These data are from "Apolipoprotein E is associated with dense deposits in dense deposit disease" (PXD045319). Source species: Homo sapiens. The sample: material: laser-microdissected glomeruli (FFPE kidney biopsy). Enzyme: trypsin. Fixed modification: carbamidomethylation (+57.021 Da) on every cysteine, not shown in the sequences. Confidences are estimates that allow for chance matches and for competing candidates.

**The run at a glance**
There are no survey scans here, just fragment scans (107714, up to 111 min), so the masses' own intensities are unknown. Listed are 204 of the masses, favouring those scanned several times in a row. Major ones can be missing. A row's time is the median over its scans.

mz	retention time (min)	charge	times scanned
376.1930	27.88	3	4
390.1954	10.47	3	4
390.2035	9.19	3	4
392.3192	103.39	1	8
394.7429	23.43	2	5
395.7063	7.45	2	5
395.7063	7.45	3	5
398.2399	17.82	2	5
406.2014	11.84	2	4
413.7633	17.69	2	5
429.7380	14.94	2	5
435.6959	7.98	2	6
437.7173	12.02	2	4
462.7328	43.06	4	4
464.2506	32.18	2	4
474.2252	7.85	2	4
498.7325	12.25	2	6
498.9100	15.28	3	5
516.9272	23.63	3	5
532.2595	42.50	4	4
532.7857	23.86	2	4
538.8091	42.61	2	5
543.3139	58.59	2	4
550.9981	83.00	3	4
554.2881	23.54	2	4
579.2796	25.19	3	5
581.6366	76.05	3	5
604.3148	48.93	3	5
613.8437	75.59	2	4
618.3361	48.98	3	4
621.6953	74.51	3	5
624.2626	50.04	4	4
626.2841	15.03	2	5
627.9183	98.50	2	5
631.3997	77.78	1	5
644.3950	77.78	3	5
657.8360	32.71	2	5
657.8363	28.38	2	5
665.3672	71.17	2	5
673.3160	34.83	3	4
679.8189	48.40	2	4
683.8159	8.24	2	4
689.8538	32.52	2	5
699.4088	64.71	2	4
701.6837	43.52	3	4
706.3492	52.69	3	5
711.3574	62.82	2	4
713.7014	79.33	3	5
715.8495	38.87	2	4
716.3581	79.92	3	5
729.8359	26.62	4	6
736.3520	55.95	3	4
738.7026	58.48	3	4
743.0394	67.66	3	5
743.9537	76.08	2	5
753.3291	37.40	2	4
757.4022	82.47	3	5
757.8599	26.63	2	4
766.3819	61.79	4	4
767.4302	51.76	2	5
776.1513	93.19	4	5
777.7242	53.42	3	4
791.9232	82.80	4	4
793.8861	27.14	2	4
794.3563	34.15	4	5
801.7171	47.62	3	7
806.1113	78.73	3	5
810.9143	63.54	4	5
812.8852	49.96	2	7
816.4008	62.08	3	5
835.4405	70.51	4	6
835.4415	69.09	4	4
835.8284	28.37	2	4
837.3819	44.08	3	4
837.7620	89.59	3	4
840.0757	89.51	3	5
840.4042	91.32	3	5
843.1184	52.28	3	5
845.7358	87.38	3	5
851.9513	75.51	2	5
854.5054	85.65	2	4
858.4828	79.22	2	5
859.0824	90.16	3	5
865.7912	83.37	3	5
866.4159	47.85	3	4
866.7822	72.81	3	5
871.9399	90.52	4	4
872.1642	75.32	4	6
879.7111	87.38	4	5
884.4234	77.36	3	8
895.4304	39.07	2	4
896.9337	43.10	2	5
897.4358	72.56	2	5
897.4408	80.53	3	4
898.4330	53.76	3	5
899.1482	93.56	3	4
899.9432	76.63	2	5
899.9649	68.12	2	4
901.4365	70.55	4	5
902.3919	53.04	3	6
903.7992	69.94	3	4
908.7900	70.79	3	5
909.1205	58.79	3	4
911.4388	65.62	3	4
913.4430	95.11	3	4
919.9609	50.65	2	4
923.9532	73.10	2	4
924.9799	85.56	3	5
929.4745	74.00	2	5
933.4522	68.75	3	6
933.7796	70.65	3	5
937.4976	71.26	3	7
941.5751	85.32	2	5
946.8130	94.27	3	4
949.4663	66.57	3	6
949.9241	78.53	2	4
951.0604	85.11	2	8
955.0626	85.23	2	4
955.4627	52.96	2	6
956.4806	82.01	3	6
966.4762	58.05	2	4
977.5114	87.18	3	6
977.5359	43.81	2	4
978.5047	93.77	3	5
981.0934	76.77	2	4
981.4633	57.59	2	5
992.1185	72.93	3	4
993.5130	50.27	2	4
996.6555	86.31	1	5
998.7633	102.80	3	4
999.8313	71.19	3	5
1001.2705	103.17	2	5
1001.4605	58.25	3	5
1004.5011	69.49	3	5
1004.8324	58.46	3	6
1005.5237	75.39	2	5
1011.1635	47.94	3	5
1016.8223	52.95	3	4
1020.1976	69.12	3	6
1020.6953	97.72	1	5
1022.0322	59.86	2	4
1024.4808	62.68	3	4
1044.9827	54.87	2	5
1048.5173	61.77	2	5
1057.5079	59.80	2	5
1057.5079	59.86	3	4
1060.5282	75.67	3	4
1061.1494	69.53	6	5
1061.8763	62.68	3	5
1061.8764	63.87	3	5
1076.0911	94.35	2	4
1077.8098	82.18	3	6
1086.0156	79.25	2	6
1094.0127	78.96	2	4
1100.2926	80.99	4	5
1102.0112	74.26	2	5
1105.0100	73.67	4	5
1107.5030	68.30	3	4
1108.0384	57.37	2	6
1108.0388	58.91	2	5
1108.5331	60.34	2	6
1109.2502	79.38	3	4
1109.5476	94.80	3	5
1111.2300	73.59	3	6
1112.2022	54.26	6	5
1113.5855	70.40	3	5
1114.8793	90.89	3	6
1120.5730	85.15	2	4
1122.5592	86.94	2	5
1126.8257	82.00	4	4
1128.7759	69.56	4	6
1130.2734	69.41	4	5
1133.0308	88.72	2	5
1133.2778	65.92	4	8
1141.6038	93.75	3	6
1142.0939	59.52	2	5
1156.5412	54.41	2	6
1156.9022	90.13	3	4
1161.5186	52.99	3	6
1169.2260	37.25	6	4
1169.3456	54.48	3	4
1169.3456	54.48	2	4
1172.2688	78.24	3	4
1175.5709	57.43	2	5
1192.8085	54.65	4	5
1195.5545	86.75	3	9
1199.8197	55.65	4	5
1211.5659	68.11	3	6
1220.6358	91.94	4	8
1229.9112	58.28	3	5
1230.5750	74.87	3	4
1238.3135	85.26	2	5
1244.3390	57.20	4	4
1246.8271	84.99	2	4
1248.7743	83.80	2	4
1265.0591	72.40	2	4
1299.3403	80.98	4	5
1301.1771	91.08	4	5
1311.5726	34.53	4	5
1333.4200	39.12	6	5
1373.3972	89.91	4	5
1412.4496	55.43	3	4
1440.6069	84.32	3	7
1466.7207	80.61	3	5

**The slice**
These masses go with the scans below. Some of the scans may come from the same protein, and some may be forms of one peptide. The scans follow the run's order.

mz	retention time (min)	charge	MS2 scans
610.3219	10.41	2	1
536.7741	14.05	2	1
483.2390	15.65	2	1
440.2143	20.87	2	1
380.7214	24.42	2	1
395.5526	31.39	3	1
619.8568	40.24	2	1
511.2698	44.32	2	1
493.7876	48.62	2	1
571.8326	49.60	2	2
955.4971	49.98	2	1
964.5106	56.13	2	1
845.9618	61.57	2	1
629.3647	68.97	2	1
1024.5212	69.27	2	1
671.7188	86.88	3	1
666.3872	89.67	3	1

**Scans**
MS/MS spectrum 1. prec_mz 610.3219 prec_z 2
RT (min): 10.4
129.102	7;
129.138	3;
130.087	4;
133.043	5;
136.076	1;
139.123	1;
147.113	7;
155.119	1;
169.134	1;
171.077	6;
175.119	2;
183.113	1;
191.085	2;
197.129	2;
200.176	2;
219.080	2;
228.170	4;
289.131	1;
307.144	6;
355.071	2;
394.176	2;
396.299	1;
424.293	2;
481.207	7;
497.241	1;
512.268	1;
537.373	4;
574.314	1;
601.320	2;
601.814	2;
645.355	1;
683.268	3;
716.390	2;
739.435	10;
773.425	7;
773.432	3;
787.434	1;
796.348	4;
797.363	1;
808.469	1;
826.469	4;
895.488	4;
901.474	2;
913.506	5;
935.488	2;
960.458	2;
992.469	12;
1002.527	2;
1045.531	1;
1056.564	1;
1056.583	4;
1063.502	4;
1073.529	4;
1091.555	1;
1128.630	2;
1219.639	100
Ranking:
1) Q[Deamidated]VKENLLSCK - 20%
2) QVKEN[Deamidated]LLSCK - 20%
Protein: Exocyst complex component 4 (EXOC4, Q96A65), if the peptide is right
Assignments (best match): precursor = 1219.639; y1 = 147.113; y1-H2O = 129.102; y2 = 307.144; b8 = 913.506; imm(C(cam)) = 133.043; b9 = 1073.529; b7 = 826.469; b8-H2O = 895.488; y1-NH3 = 130.087; precursor-H2O++ = 601.320; y3 = 394.176; precursor-NH3++ = 601.814; y2-H2O = 289.131; a9 = 1045.531

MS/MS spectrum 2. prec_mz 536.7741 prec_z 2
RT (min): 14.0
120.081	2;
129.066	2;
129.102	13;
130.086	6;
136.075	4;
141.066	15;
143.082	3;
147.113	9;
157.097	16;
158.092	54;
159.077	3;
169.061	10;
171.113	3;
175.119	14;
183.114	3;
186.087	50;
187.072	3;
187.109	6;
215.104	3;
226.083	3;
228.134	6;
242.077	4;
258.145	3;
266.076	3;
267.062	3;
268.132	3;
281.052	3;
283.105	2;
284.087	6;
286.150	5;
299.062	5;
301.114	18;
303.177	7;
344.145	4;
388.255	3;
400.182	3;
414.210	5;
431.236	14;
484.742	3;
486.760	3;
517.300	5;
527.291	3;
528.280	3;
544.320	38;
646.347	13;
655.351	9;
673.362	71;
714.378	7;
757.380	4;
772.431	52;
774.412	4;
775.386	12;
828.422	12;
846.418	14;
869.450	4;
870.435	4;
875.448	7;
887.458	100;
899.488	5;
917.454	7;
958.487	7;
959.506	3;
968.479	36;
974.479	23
Ranking:
1) NADVELQQR - 99%
Protein: AP-2 complex subunit alpha-1 (AP2A1, O95782) (or a close relative)
Assignments: y7 = 887.458; y5 = 673.362; a2 = 158.092; y6 = 772.431; b2 = 186.087; y4 = 544.320; b3 = 301.114; y3 = 431.236; y1 = 175.119; b2-NH3 = 169.061; y5-H2O = 655.351; y2 = 303.177; y8 = 958.487; b3-NH3 = 284.087; internal DV-CO = 187.109; y3-NH3 = 414.210; y2-NH3 = 286.150; y7-NH3 = 870.435; y7-H2O = 869.450; internal DVE = 344.145; y4-NH3 = 527.291; internal AD = 187.072; internal DV = 215.104; b4 = 400.182; internal AD-CO = 159.077; b3-H2O = 283.105

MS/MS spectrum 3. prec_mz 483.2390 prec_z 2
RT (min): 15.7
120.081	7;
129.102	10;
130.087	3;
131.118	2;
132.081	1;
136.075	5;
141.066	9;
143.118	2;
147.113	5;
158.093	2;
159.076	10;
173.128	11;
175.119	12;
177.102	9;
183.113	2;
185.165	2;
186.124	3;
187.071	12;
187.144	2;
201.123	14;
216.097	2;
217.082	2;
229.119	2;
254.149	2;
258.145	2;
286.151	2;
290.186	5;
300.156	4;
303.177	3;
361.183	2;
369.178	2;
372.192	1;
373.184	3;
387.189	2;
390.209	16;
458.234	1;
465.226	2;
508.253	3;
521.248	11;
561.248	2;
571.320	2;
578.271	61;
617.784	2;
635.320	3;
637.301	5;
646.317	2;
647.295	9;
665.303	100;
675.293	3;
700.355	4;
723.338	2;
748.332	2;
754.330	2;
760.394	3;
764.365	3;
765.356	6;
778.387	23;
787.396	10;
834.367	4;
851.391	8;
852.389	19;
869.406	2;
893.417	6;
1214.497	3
Ranking:
1) ISQEFGER - 99%
Protein: Exocyst complex component 3-like protein 2 (EXOC3L2, Q2M3D2)
Assignments: y7 = 852.389; b2 = 201.123; y1 = 175.119; a2 = 173.128; imm(F) = 120.081; y6 = 765.356; y5 = 637.301; y7-H2O = 834.367; y4 = 508.253; b2-H2O = 183.113; y2-H2O = 286.151; y1-NH3 = 158.093; y6-NH3 = 748.332; y3 = 361.183
Probably mixed in: ADLSGMSGAR (2+, m/z 482.73): b2 = 187.071; b3 = 300.156; y3 = 303.177; b4 = 387.189; y4 = 390.209; y5 = 521.248; y6 = 578.271; y7 = 665.303; y8 = 778.387; y9 = 893.417

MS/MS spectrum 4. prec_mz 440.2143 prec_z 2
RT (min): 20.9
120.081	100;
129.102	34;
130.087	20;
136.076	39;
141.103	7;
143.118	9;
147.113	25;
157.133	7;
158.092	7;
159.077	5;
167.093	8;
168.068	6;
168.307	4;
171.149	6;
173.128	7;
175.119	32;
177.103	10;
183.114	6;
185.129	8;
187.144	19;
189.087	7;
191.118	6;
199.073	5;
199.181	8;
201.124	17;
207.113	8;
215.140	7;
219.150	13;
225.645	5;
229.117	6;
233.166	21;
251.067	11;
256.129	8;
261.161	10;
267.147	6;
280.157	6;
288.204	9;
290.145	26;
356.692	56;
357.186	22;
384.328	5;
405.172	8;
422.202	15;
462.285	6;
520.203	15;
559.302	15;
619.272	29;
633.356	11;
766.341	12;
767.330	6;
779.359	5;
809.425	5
Ranking:
1) IFVN[Deamidated]DDR - 99%
Protein: Interleukin enhancer-binding factor 3 (ILF3, Q12906)
Assignments: imm(F) = 120.081; y1 = 175.119; y5 = 619.272; y2 = 290.145; a2 = 233.166; y4 = 520.203; y6 = 766.341; b2 = 261.161; y3 = 405.172; y1-NH3 = 158.092

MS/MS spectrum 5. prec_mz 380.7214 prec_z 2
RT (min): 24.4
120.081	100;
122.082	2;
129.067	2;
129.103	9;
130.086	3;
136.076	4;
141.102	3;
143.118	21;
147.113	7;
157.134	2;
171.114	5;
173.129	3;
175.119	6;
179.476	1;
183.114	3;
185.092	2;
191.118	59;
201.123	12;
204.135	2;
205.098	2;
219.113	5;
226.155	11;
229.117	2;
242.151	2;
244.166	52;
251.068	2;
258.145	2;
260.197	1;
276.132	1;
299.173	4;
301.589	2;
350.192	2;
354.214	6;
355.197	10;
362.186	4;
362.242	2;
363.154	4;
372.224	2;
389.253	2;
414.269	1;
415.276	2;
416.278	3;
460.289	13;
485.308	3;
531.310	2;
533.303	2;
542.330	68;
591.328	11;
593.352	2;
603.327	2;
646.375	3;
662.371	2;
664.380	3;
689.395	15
Ranking:
1) AFGLQPK - 99%
Protein: Dysferlin (DYSF, O75923)
Assignments: imm(F) = 120.081; y5 = 542.330; a2 = 191.118; y2 = 244.166; internal GL-CO = 143.118; y6 = 689.395; y2-H2O = 226.155; y3-NH3 = 355.197; y1-H2O = 129.103; y1 = 147.113; y3-H2O = 354.214; internal GL = 171.114; b2 = 219.113; internal GLQ = 299.173; y4 = 485.308; y1-NH3 = 130.086; y3 = 372.224; internal FG = 205.098; internal LQ = 242.151; b3 = 276.132

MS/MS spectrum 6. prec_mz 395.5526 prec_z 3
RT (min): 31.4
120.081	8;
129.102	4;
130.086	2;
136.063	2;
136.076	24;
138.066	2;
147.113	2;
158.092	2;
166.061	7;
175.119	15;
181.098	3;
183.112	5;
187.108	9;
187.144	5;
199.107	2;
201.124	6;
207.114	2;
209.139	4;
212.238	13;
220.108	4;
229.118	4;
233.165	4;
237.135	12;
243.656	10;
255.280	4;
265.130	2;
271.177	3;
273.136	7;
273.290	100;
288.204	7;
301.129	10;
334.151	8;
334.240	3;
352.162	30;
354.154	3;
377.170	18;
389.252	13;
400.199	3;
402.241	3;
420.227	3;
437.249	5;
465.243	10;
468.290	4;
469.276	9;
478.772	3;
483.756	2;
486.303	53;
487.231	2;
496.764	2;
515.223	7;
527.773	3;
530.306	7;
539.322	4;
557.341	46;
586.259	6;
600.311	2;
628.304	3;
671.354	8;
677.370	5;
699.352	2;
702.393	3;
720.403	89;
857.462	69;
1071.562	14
Ranking:
1) LDVHYAPTIR - 99%
Protein: Nephrin (NPHS1, O60500)
Assignments: y6 = 720.403; y7 = 857.462; y4 = 486.303; y5 = 557.341; internal DVH = 352.162; imm(Y) = 136.076; y1 = 175.119; y9 = 1071.562; y3 = 389.252; internal VH = 237.135; b4 = 465.243; internal HY = 301.129; y4++ = 243.656; y4-NH3 = 469.276; a6 = 671.354; y2 = 288.204; internal HY-CO = 273.136; internal DVHY = 515.223; a2 = 201.124; a4 = 437.249; y4-H2O = 468.290; y5-H2O = 539.322; internal VH-CO = 209.139; b2 = 229.118; y7-H2O++ = 420.227; internal VHY = 400.199; y8++ = 478.772; b5 = 628.304; internal PT-H2O = 181.098; y2-NH3 = 271.177; y9-NH3++ = 527.773; y6-H2O = 702.393; y1-NH3 = 158.092; a5 = 600.311; internal PT = 199.107; b9-H2O++ = 496.764; b6 = 699.352

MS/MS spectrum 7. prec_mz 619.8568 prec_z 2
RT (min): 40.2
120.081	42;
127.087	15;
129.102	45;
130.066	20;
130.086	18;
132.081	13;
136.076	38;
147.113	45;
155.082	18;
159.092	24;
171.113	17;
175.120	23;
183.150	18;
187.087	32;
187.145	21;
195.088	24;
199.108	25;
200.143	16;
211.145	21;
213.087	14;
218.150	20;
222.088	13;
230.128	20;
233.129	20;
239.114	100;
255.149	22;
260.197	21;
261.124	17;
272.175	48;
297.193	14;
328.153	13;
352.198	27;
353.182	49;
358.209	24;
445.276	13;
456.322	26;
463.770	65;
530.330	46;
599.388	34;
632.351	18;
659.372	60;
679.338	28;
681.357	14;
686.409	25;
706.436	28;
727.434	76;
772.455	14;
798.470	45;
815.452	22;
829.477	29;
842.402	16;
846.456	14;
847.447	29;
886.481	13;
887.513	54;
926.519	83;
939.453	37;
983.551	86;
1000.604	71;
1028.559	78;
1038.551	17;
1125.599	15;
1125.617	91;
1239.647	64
Ranking: no peptide assigned

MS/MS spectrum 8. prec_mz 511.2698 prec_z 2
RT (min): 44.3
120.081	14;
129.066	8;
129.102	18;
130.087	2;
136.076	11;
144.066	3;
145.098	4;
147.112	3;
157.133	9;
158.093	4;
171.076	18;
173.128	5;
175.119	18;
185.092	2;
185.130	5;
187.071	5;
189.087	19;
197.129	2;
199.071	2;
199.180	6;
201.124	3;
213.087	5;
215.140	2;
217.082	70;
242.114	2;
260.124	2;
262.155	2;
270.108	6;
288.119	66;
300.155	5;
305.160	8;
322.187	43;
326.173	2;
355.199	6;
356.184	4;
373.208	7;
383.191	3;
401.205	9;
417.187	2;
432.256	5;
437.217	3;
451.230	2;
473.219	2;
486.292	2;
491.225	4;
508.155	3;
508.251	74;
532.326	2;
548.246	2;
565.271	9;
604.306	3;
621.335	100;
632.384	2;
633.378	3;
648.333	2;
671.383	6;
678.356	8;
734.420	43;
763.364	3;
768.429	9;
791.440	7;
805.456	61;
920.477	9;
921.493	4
Ranking:
1) TDALLGEFR - 99%
Protein: Dysferlin (DYSF, O75923)
Assignments: y5 = 621.335; y4 = 508.251; b2 = 217.082; b3 = 288.119; y7 = 805.456; y2 = 322.187; y6 = 734.420; a2 = 189.087; y1 = 175.119; imm(F) = 120.081; y8 = 920.477; internal AL-CO = 157.133; b4 = 401.205; y2-NH3 = 305.160; a4 = 373.208; b3-H2O = 270.108; internal AL = 185.130; internal DAL = 300.155; internal DA = 187.071; y1-NH3 = 158.093; y4-NH3 = 491.225; y5-NH3 = 604.306; b4-H2O = 383.191; y3 = 451.230; a3 = 260.124; b2-H2O = 199.071

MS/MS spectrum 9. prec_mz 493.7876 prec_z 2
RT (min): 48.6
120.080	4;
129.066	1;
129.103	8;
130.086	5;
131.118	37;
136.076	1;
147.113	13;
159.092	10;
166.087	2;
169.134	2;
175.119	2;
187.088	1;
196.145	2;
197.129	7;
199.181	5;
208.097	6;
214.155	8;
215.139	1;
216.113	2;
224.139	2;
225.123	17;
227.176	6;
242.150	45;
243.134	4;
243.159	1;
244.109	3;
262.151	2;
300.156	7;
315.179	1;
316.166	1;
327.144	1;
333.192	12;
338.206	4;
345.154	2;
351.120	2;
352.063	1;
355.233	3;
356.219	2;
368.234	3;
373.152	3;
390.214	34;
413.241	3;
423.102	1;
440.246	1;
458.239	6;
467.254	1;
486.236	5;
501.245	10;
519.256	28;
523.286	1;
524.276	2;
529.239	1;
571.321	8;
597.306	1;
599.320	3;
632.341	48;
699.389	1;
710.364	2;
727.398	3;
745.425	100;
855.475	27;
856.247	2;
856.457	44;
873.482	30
Ranking:
1) IQILEGWK - 99%
Protein: NAD(P)H dehydrogenase [quinone] 1 (NQO1, P15559)
Assignments: y6 = 745.425; y5 = 632.341; b2 = 242.150; y7-NH3 = 856.457; y3 = 390.214; y7 = 873.482; y4 = 519.256; y7-H2O = 855.475; b2-NH3 = 225.123; y1 = 147.113; y2 = 333.192; y4-H2O = 501.245; imm(W) = 159.092; y1-H2O = 129.103; a2 = 214.155; internal LEG = 300.156; internal IL = 227.176; y1-NH3 = 130.086; internal IL-CO = 199.181; internal LEGW = 486.236; b3-NH3 = 338.206; internal LE = 243.134; b3 = 355.233; internal ILEG = 413.241; internal GW = 244.109; internal EGW = 373.152; internal GW-CO = 216.113; b2-H2O = 224.139; internal ILE = 356.219; internal LE-CO = 215.139; y2-H2O = 315.179; y2-NH3 = 316.166

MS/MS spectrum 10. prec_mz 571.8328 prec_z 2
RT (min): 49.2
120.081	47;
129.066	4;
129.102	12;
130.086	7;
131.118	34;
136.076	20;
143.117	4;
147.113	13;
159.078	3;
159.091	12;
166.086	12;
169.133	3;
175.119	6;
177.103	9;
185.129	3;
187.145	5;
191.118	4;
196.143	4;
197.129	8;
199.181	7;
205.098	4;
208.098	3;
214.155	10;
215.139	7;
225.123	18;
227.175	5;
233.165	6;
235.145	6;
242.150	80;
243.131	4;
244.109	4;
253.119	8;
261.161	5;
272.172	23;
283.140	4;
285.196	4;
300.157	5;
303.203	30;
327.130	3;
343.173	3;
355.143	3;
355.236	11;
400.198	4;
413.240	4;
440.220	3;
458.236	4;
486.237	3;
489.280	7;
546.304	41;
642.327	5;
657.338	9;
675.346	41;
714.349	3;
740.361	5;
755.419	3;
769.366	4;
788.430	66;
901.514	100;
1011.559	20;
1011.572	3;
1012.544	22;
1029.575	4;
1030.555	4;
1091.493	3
Compared with scan 9, this peptide measures about 156.09 Da heavier. The peaks in common include that scan's b2, b3 and y1. Shifted by that mass: scan 9's y2 to 489.280 (y3 here), y3 to 546.304 (y4 here), y4 to 675.346 (y5 here), y5 to 788.430 (y6 here), y6 to 901.514 (y7 here).
Ranking:
1) IQILEGWK[Formyl]K - 90%
Protein: NAD(P)H dehydrogenase [quinone] 1 (NQO1, P15559)
Assignments: y7 = 901.514; b2 = 242.150; y6 = 788.430; y5 = 675.346; y4 = 546.304; y2 = 303.203; y8-NH3 = 1012.544; y8-H2O = 1011.559; b2-NH3 = 225.123; y1 = 147.113; y1-H2O = 129.102; imm(W) = 159.091; b3 = 355.236; a2 = 214.155; y5-H2O = 657.338; internal IL-CO = 199.181; y1-NH3 = 130.086; y3 = 489.280; internal IL = 227.175; internal LEG = 300.157; internal GWK[Formyl] = 400.198; internal GW = 244.109; internal ILEG = 413.240; y8 = 1029.575; internal LEGW = 486.237

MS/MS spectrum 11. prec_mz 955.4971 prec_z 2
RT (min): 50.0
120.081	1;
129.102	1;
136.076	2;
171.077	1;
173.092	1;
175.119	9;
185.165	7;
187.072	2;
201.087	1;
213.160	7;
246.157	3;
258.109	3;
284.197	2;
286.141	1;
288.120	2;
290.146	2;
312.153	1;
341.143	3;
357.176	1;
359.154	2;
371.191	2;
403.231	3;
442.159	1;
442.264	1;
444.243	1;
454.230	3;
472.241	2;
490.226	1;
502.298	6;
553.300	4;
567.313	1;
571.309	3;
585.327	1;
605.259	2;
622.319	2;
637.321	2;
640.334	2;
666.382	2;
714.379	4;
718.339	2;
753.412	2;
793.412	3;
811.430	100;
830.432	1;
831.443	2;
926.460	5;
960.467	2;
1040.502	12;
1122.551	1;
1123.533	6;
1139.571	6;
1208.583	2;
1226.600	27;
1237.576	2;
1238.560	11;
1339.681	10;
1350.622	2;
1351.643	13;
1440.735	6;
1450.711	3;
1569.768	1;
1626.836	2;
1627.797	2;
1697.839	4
Ranking:
1) VLAGETLSVNDPPDVLDR - 99%
Protein: Interleukin enhancer-binding factor 3 (ILF3, Q12906)
Assignments: y7 = 811.430; y11 = 1226.600; y9 = 1040.502; y12 = 1339.681; y1 = 175.119; b2 = 213.160; a2 = 185.165; y10 = 1139.571; y13 = 1440.735; y4 = 502.298; y8 = 926.460; y16 = 1697.839; y6 = 714.379; b6-H2O = 553.300; internal AGE = 258.109; b6 = 571.309; y3 = 403.231; y2 = 290.146; internal AGET = 359.154; internal PPDVLD = 637.321; internal LAGE = 371.191; y11-H2O = 1208.583; b8-H2O = 753.412; b7-H2O = 666.382; b3 = 284.197; internal GET = 288.120; internal GE = 187.072; y10-NH3 = 1122.551; internal PDV = 312.153; y14 = 1569.768

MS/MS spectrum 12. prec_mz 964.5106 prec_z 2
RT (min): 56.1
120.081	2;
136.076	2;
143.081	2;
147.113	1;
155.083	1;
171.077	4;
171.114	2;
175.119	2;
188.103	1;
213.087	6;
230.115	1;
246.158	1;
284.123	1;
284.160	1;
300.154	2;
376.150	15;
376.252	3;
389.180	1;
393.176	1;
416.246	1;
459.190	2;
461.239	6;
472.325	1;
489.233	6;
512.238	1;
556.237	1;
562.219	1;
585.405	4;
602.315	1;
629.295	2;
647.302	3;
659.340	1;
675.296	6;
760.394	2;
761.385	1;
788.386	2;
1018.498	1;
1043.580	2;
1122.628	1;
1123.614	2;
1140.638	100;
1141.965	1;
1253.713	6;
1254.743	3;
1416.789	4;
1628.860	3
Ranking:
1) LGEPDYIPSQQDILLAR - 99%
Protein: Guanine nucleotide-binding protein subunit alpha-13 (GNA13, Q14344)
Assignments: y10 = 1140.638; internal PDY = 376.150; b6 = 675.296; y11 = 1253.713; internal YIPS = 461.239; internal PDYI = 489.233; internal PD = 213.087; y12 = 1416.789; y5 = 585.405; y14 = 1628.860; a6 = 647.302; b7 = 788.386; imm(Y) = 136.076; y9 = 1043.580; y10-NH3 = 1123.614; b3 = 300.154; b2 = 171.114; y1 = 175.119; y4 = 472.325; internal GEP = 284.123; b5 = 512.238; y10-H2O = 1122.628; internal PSQQD = 556.237; y2 = 246.158

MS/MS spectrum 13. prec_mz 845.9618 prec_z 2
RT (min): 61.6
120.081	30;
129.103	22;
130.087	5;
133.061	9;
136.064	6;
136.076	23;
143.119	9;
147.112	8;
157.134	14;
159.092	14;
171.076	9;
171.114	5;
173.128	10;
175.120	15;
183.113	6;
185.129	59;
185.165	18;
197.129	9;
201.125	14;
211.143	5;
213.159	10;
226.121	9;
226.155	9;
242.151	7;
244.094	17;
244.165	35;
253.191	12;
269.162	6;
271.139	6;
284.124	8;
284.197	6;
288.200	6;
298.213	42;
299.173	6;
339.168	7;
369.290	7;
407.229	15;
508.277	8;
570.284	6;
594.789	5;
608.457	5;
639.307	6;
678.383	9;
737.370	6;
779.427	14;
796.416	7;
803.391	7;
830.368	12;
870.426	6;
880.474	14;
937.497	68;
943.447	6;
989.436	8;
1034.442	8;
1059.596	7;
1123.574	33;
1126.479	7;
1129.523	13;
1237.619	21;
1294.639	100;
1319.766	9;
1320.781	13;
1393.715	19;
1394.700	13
Ranking:
1) LALVGNWGTTGLTYPK - 99%
Protein: Dysferlin (DYSF, O75923)
Assignments: y12 = 1294.639; y9 = 937.497; b2 = 185.129; b3 = 298.213; y2 = 244.165; y10 = 1123.574; imm(Y) = 136.076; y1-H2O = 129.103; y11 = 1237.619; y13 = 1393.715; internal LV-CO = 185.165; y3 = 407.229; imm(W) = 159.092; a2 = 157.134; y8 = 880.474; y7 = 779.427; internal LV = 213.159; internal GL-CO = 143.119; y2-H2O = 226.155; y6 = 678.383; y1 = 147.112; y4 = 508.277; internal VGN = 271.139; y12-NH3++ = 639.307; internal ALV = 284.197; y1-NH3 = 130.087; internal GL = 171.114

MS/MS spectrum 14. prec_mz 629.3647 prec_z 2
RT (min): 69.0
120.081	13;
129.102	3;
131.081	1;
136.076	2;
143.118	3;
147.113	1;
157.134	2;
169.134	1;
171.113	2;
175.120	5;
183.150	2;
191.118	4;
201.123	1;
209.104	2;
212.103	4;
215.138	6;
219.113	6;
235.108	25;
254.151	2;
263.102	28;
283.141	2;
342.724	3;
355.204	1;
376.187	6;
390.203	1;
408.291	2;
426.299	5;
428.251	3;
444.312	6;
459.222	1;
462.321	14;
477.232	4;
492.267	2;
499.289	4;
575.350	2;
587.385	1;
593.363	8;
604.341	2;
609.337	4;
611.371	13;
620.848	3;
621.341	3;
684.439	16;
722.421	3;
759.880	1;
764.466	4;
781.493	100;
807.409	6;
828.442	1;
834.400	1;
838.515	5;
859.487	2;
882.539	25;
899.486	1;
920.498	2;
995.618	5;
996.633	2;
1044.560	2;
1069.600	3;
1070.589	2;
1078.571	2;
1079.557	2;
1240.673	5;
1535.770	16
Ranking:
1) DFLTPPLLSVR - 99%
Protein: AP-2 complex subunit alpha-1 (AP2A1, O95782)
Assignments: y7 = 781.493; b2 = 263.102; a2 = 235.108; y8 = 882.539; y6 = 684.439; imm(F) = 120.081; b3 = 376.187; internal LT = 215.138; y1 = 175.120; y9 = 995.618; b4 = 477.232; y7-NH3 = 764.466; y6++ = 342.724; precursor-NH3++ = 620.848; y5 = 587.385; b4-H2O = 459.222; internal LS = 201.123
Probably mixed in: FALPSPQHILGLPVGQHIYLSAR (4+, m/z 629.36): b2 = 219.113; y5 = 609.337; y6 = 722.421; y9 = 1044.560; y11 = 1240.673

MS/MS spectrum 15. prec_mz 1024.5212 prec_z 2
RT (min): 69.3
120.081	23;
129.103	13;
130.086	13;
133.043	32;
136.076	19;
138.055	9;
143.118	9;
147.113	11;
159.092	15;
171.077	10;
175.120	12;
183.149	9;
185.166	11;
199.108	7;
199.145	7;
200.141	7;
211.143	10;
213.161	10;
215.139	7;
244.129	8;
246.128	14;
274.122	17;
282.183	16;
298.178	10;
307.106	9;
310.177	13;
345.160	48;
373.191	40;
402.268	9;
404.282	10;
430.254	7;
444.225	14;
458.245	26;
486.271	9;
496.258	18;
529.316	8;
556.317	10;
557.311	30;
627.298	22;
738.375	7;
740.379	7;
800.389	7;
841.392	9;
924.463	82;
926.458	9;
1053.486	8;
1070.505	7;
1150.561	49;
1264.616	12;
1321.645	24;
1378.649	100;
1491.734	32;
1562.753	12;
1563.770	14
Ranking:
1) LVCLAIGGNPEPSLMWYK - 99%
Protein: Nephrin (NPHS1, O60500)
Assignments: y12 = 1378.649; y7 = 924.463; y9 = 1150.561; internal CLA = 345.160; b3 = 373.191; y13 = 1491.734; imm(C(cam)) = 133.043; b5 = 557.311; internal CLAI = 458.245; y11 = 1321.645; y4 = 627.298; imm(Y) = 136.076; y3 = 496.258; internal CL = 274.122; imm(W) = 159.092; internal CL-CO = 246.128; y14 13C = 1563.770; y1-H2O = 129.103; y1-NH3 = 130.086; y2 = 310.177; y14 = 1562.753; y10 = 1264.616; y1 = 147.113; a2 = 185.166; internal PSL = 298.178; b2 = 213.161; b4 = 486.271; a5 = 529.316; y5 = 740.379

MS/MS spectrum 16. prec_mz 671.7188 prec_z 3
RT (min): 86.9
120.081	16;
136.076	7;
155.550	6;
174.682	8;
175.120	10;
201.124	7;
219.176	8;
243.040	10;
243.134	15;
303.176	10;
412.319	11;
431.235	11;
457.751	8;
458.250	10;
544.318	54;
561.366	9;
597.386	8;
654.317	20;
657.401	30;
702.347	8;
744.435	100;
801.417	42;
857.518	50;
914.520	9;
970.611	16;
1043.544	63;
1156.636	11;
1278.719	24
Ranking:
1) M[Oxidation]KEPLSVLEILSLIQQR - 99%
Protein: Exocyst complex component 3-like protein 2 (EXOC3L2, Q2M3D2)
Assignments: y6 = 744.435; b9 = 1043.544; y4 = 544.318; y7 = 857.518; b7 = 801.417; y5 = 657.401; y8 = 970.611; internal LE = 243.134; y3 = 431.235; b10 = 1156.636; y1 = 175.120; y2 = 303.176; b8++ = 457.751; b6 = 702.347; internal LS = 201.124

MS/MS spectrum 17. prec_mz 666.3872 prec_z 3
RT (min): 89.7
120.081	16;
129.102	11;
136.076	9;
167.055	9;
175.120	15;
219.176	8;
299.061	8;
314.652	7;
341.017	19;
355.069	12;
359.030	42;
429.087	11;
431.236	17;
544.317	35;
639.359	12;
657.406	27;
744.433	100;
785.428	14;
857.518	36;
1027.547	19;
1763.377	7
Relative to scan 16, the neutral mass is about 15.99 Da lighter. Recurring here: that scan's y1, y3, y4, y5, y6 and y7. Moved by the same mass: scan 16's b7 to 785.428, b9 to 1027.547.
Ranking:
1) MKEPLSVLEILSLIQQR - 99%
Protein: Exocyst complex component 3-like protein 2 (EXOC3L2, Q2M3D2)
Assignments: y6 = 744.433; y7 = 857.518; y4 = 544.317; y5 = 657.406; b9 = 1027.547; y3 = 431.236; y1 = 175.120; b7 = 785.428

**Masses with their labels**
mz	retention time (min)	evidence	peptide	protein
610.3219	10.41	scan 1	Q[Deamidated]VKENLLSCK (only a guess)	EXOC4, if the peptide is right
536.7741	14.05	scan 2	NADVELQQR	AP2A1 (or a close relative)
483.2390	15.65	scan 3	ISQEFGER	EXOC3L2
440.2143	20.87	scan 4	IFVN[Deamidated]DDR	ILF3
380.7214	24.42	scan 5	AFGLQPK	DYSF
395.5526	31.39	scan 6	LDVHYAPTIR	NPHS1
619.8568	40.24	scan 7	unlabelled	-
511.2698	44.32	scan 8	TDALLGEFR	DYSF
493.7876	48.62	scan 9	IQILEGWK	NQO1
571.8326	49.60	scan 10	IQILEGWK[Formyl]K	NQO1
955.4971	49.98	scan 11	VLAGETLSVNDPPDVLDR	ILF3
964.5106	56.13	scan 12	LGEPDYIPSQQDILLAR	GNA13
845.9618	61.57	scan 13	LALVGNWGTTGLTYPK	DYSF
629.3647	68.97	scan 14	DFLTPPLLSVR	AP2A1
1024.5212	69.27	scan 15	LVCLAIGGNPEPSLMWYK	NPHS1
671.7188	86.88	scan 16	M[Oxidation]KEPLSVLEILSLIQQR	EXOC3L2
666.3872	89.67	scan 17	MKEPLSVLEILSLIQQR	EXOC3L2

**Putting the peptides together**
- Scans 2 and 14: 2 peptides of AP-2 complex subunit alpha-1 (AP2A1, O95782). These scans cover residues 571-579 and 833-843 of its 977 residues. 1 of the peptides could also come from a close relative.
- Scans 3, 16 and 17: 2 peptides of Exocyst complex component 3-like protein 2 (EXOC3L2, Q2M3D2). These scans cover residues 169-185 and 469-476 of its 802 residues.
- Scans 4 and 11: 2 peptides of Interleukin enhancer-binding factor 3 (ILF3, Q12906). These scans cover residues 6-12 and 183-200 of its 894 residues.
- Scans 5, 8 and 13: 3 peptides of Dysferlin (DYSF, O75923). These scans cover residues 294-302, 888-903 and 1587-1593 of its 2080 residues.
- Scans 6 and 15: 2 peptides of Nephrin (NPHS1, O60500). These scans cover residues 463-480 and 734-743 of its 1241 residues.
- Scans 9 and 10: 2 peptides of NAD(P)H dehydrogenase [quinone] 1 (NQO1, P15559). These scans cover residues 202-210 of its 274 residues.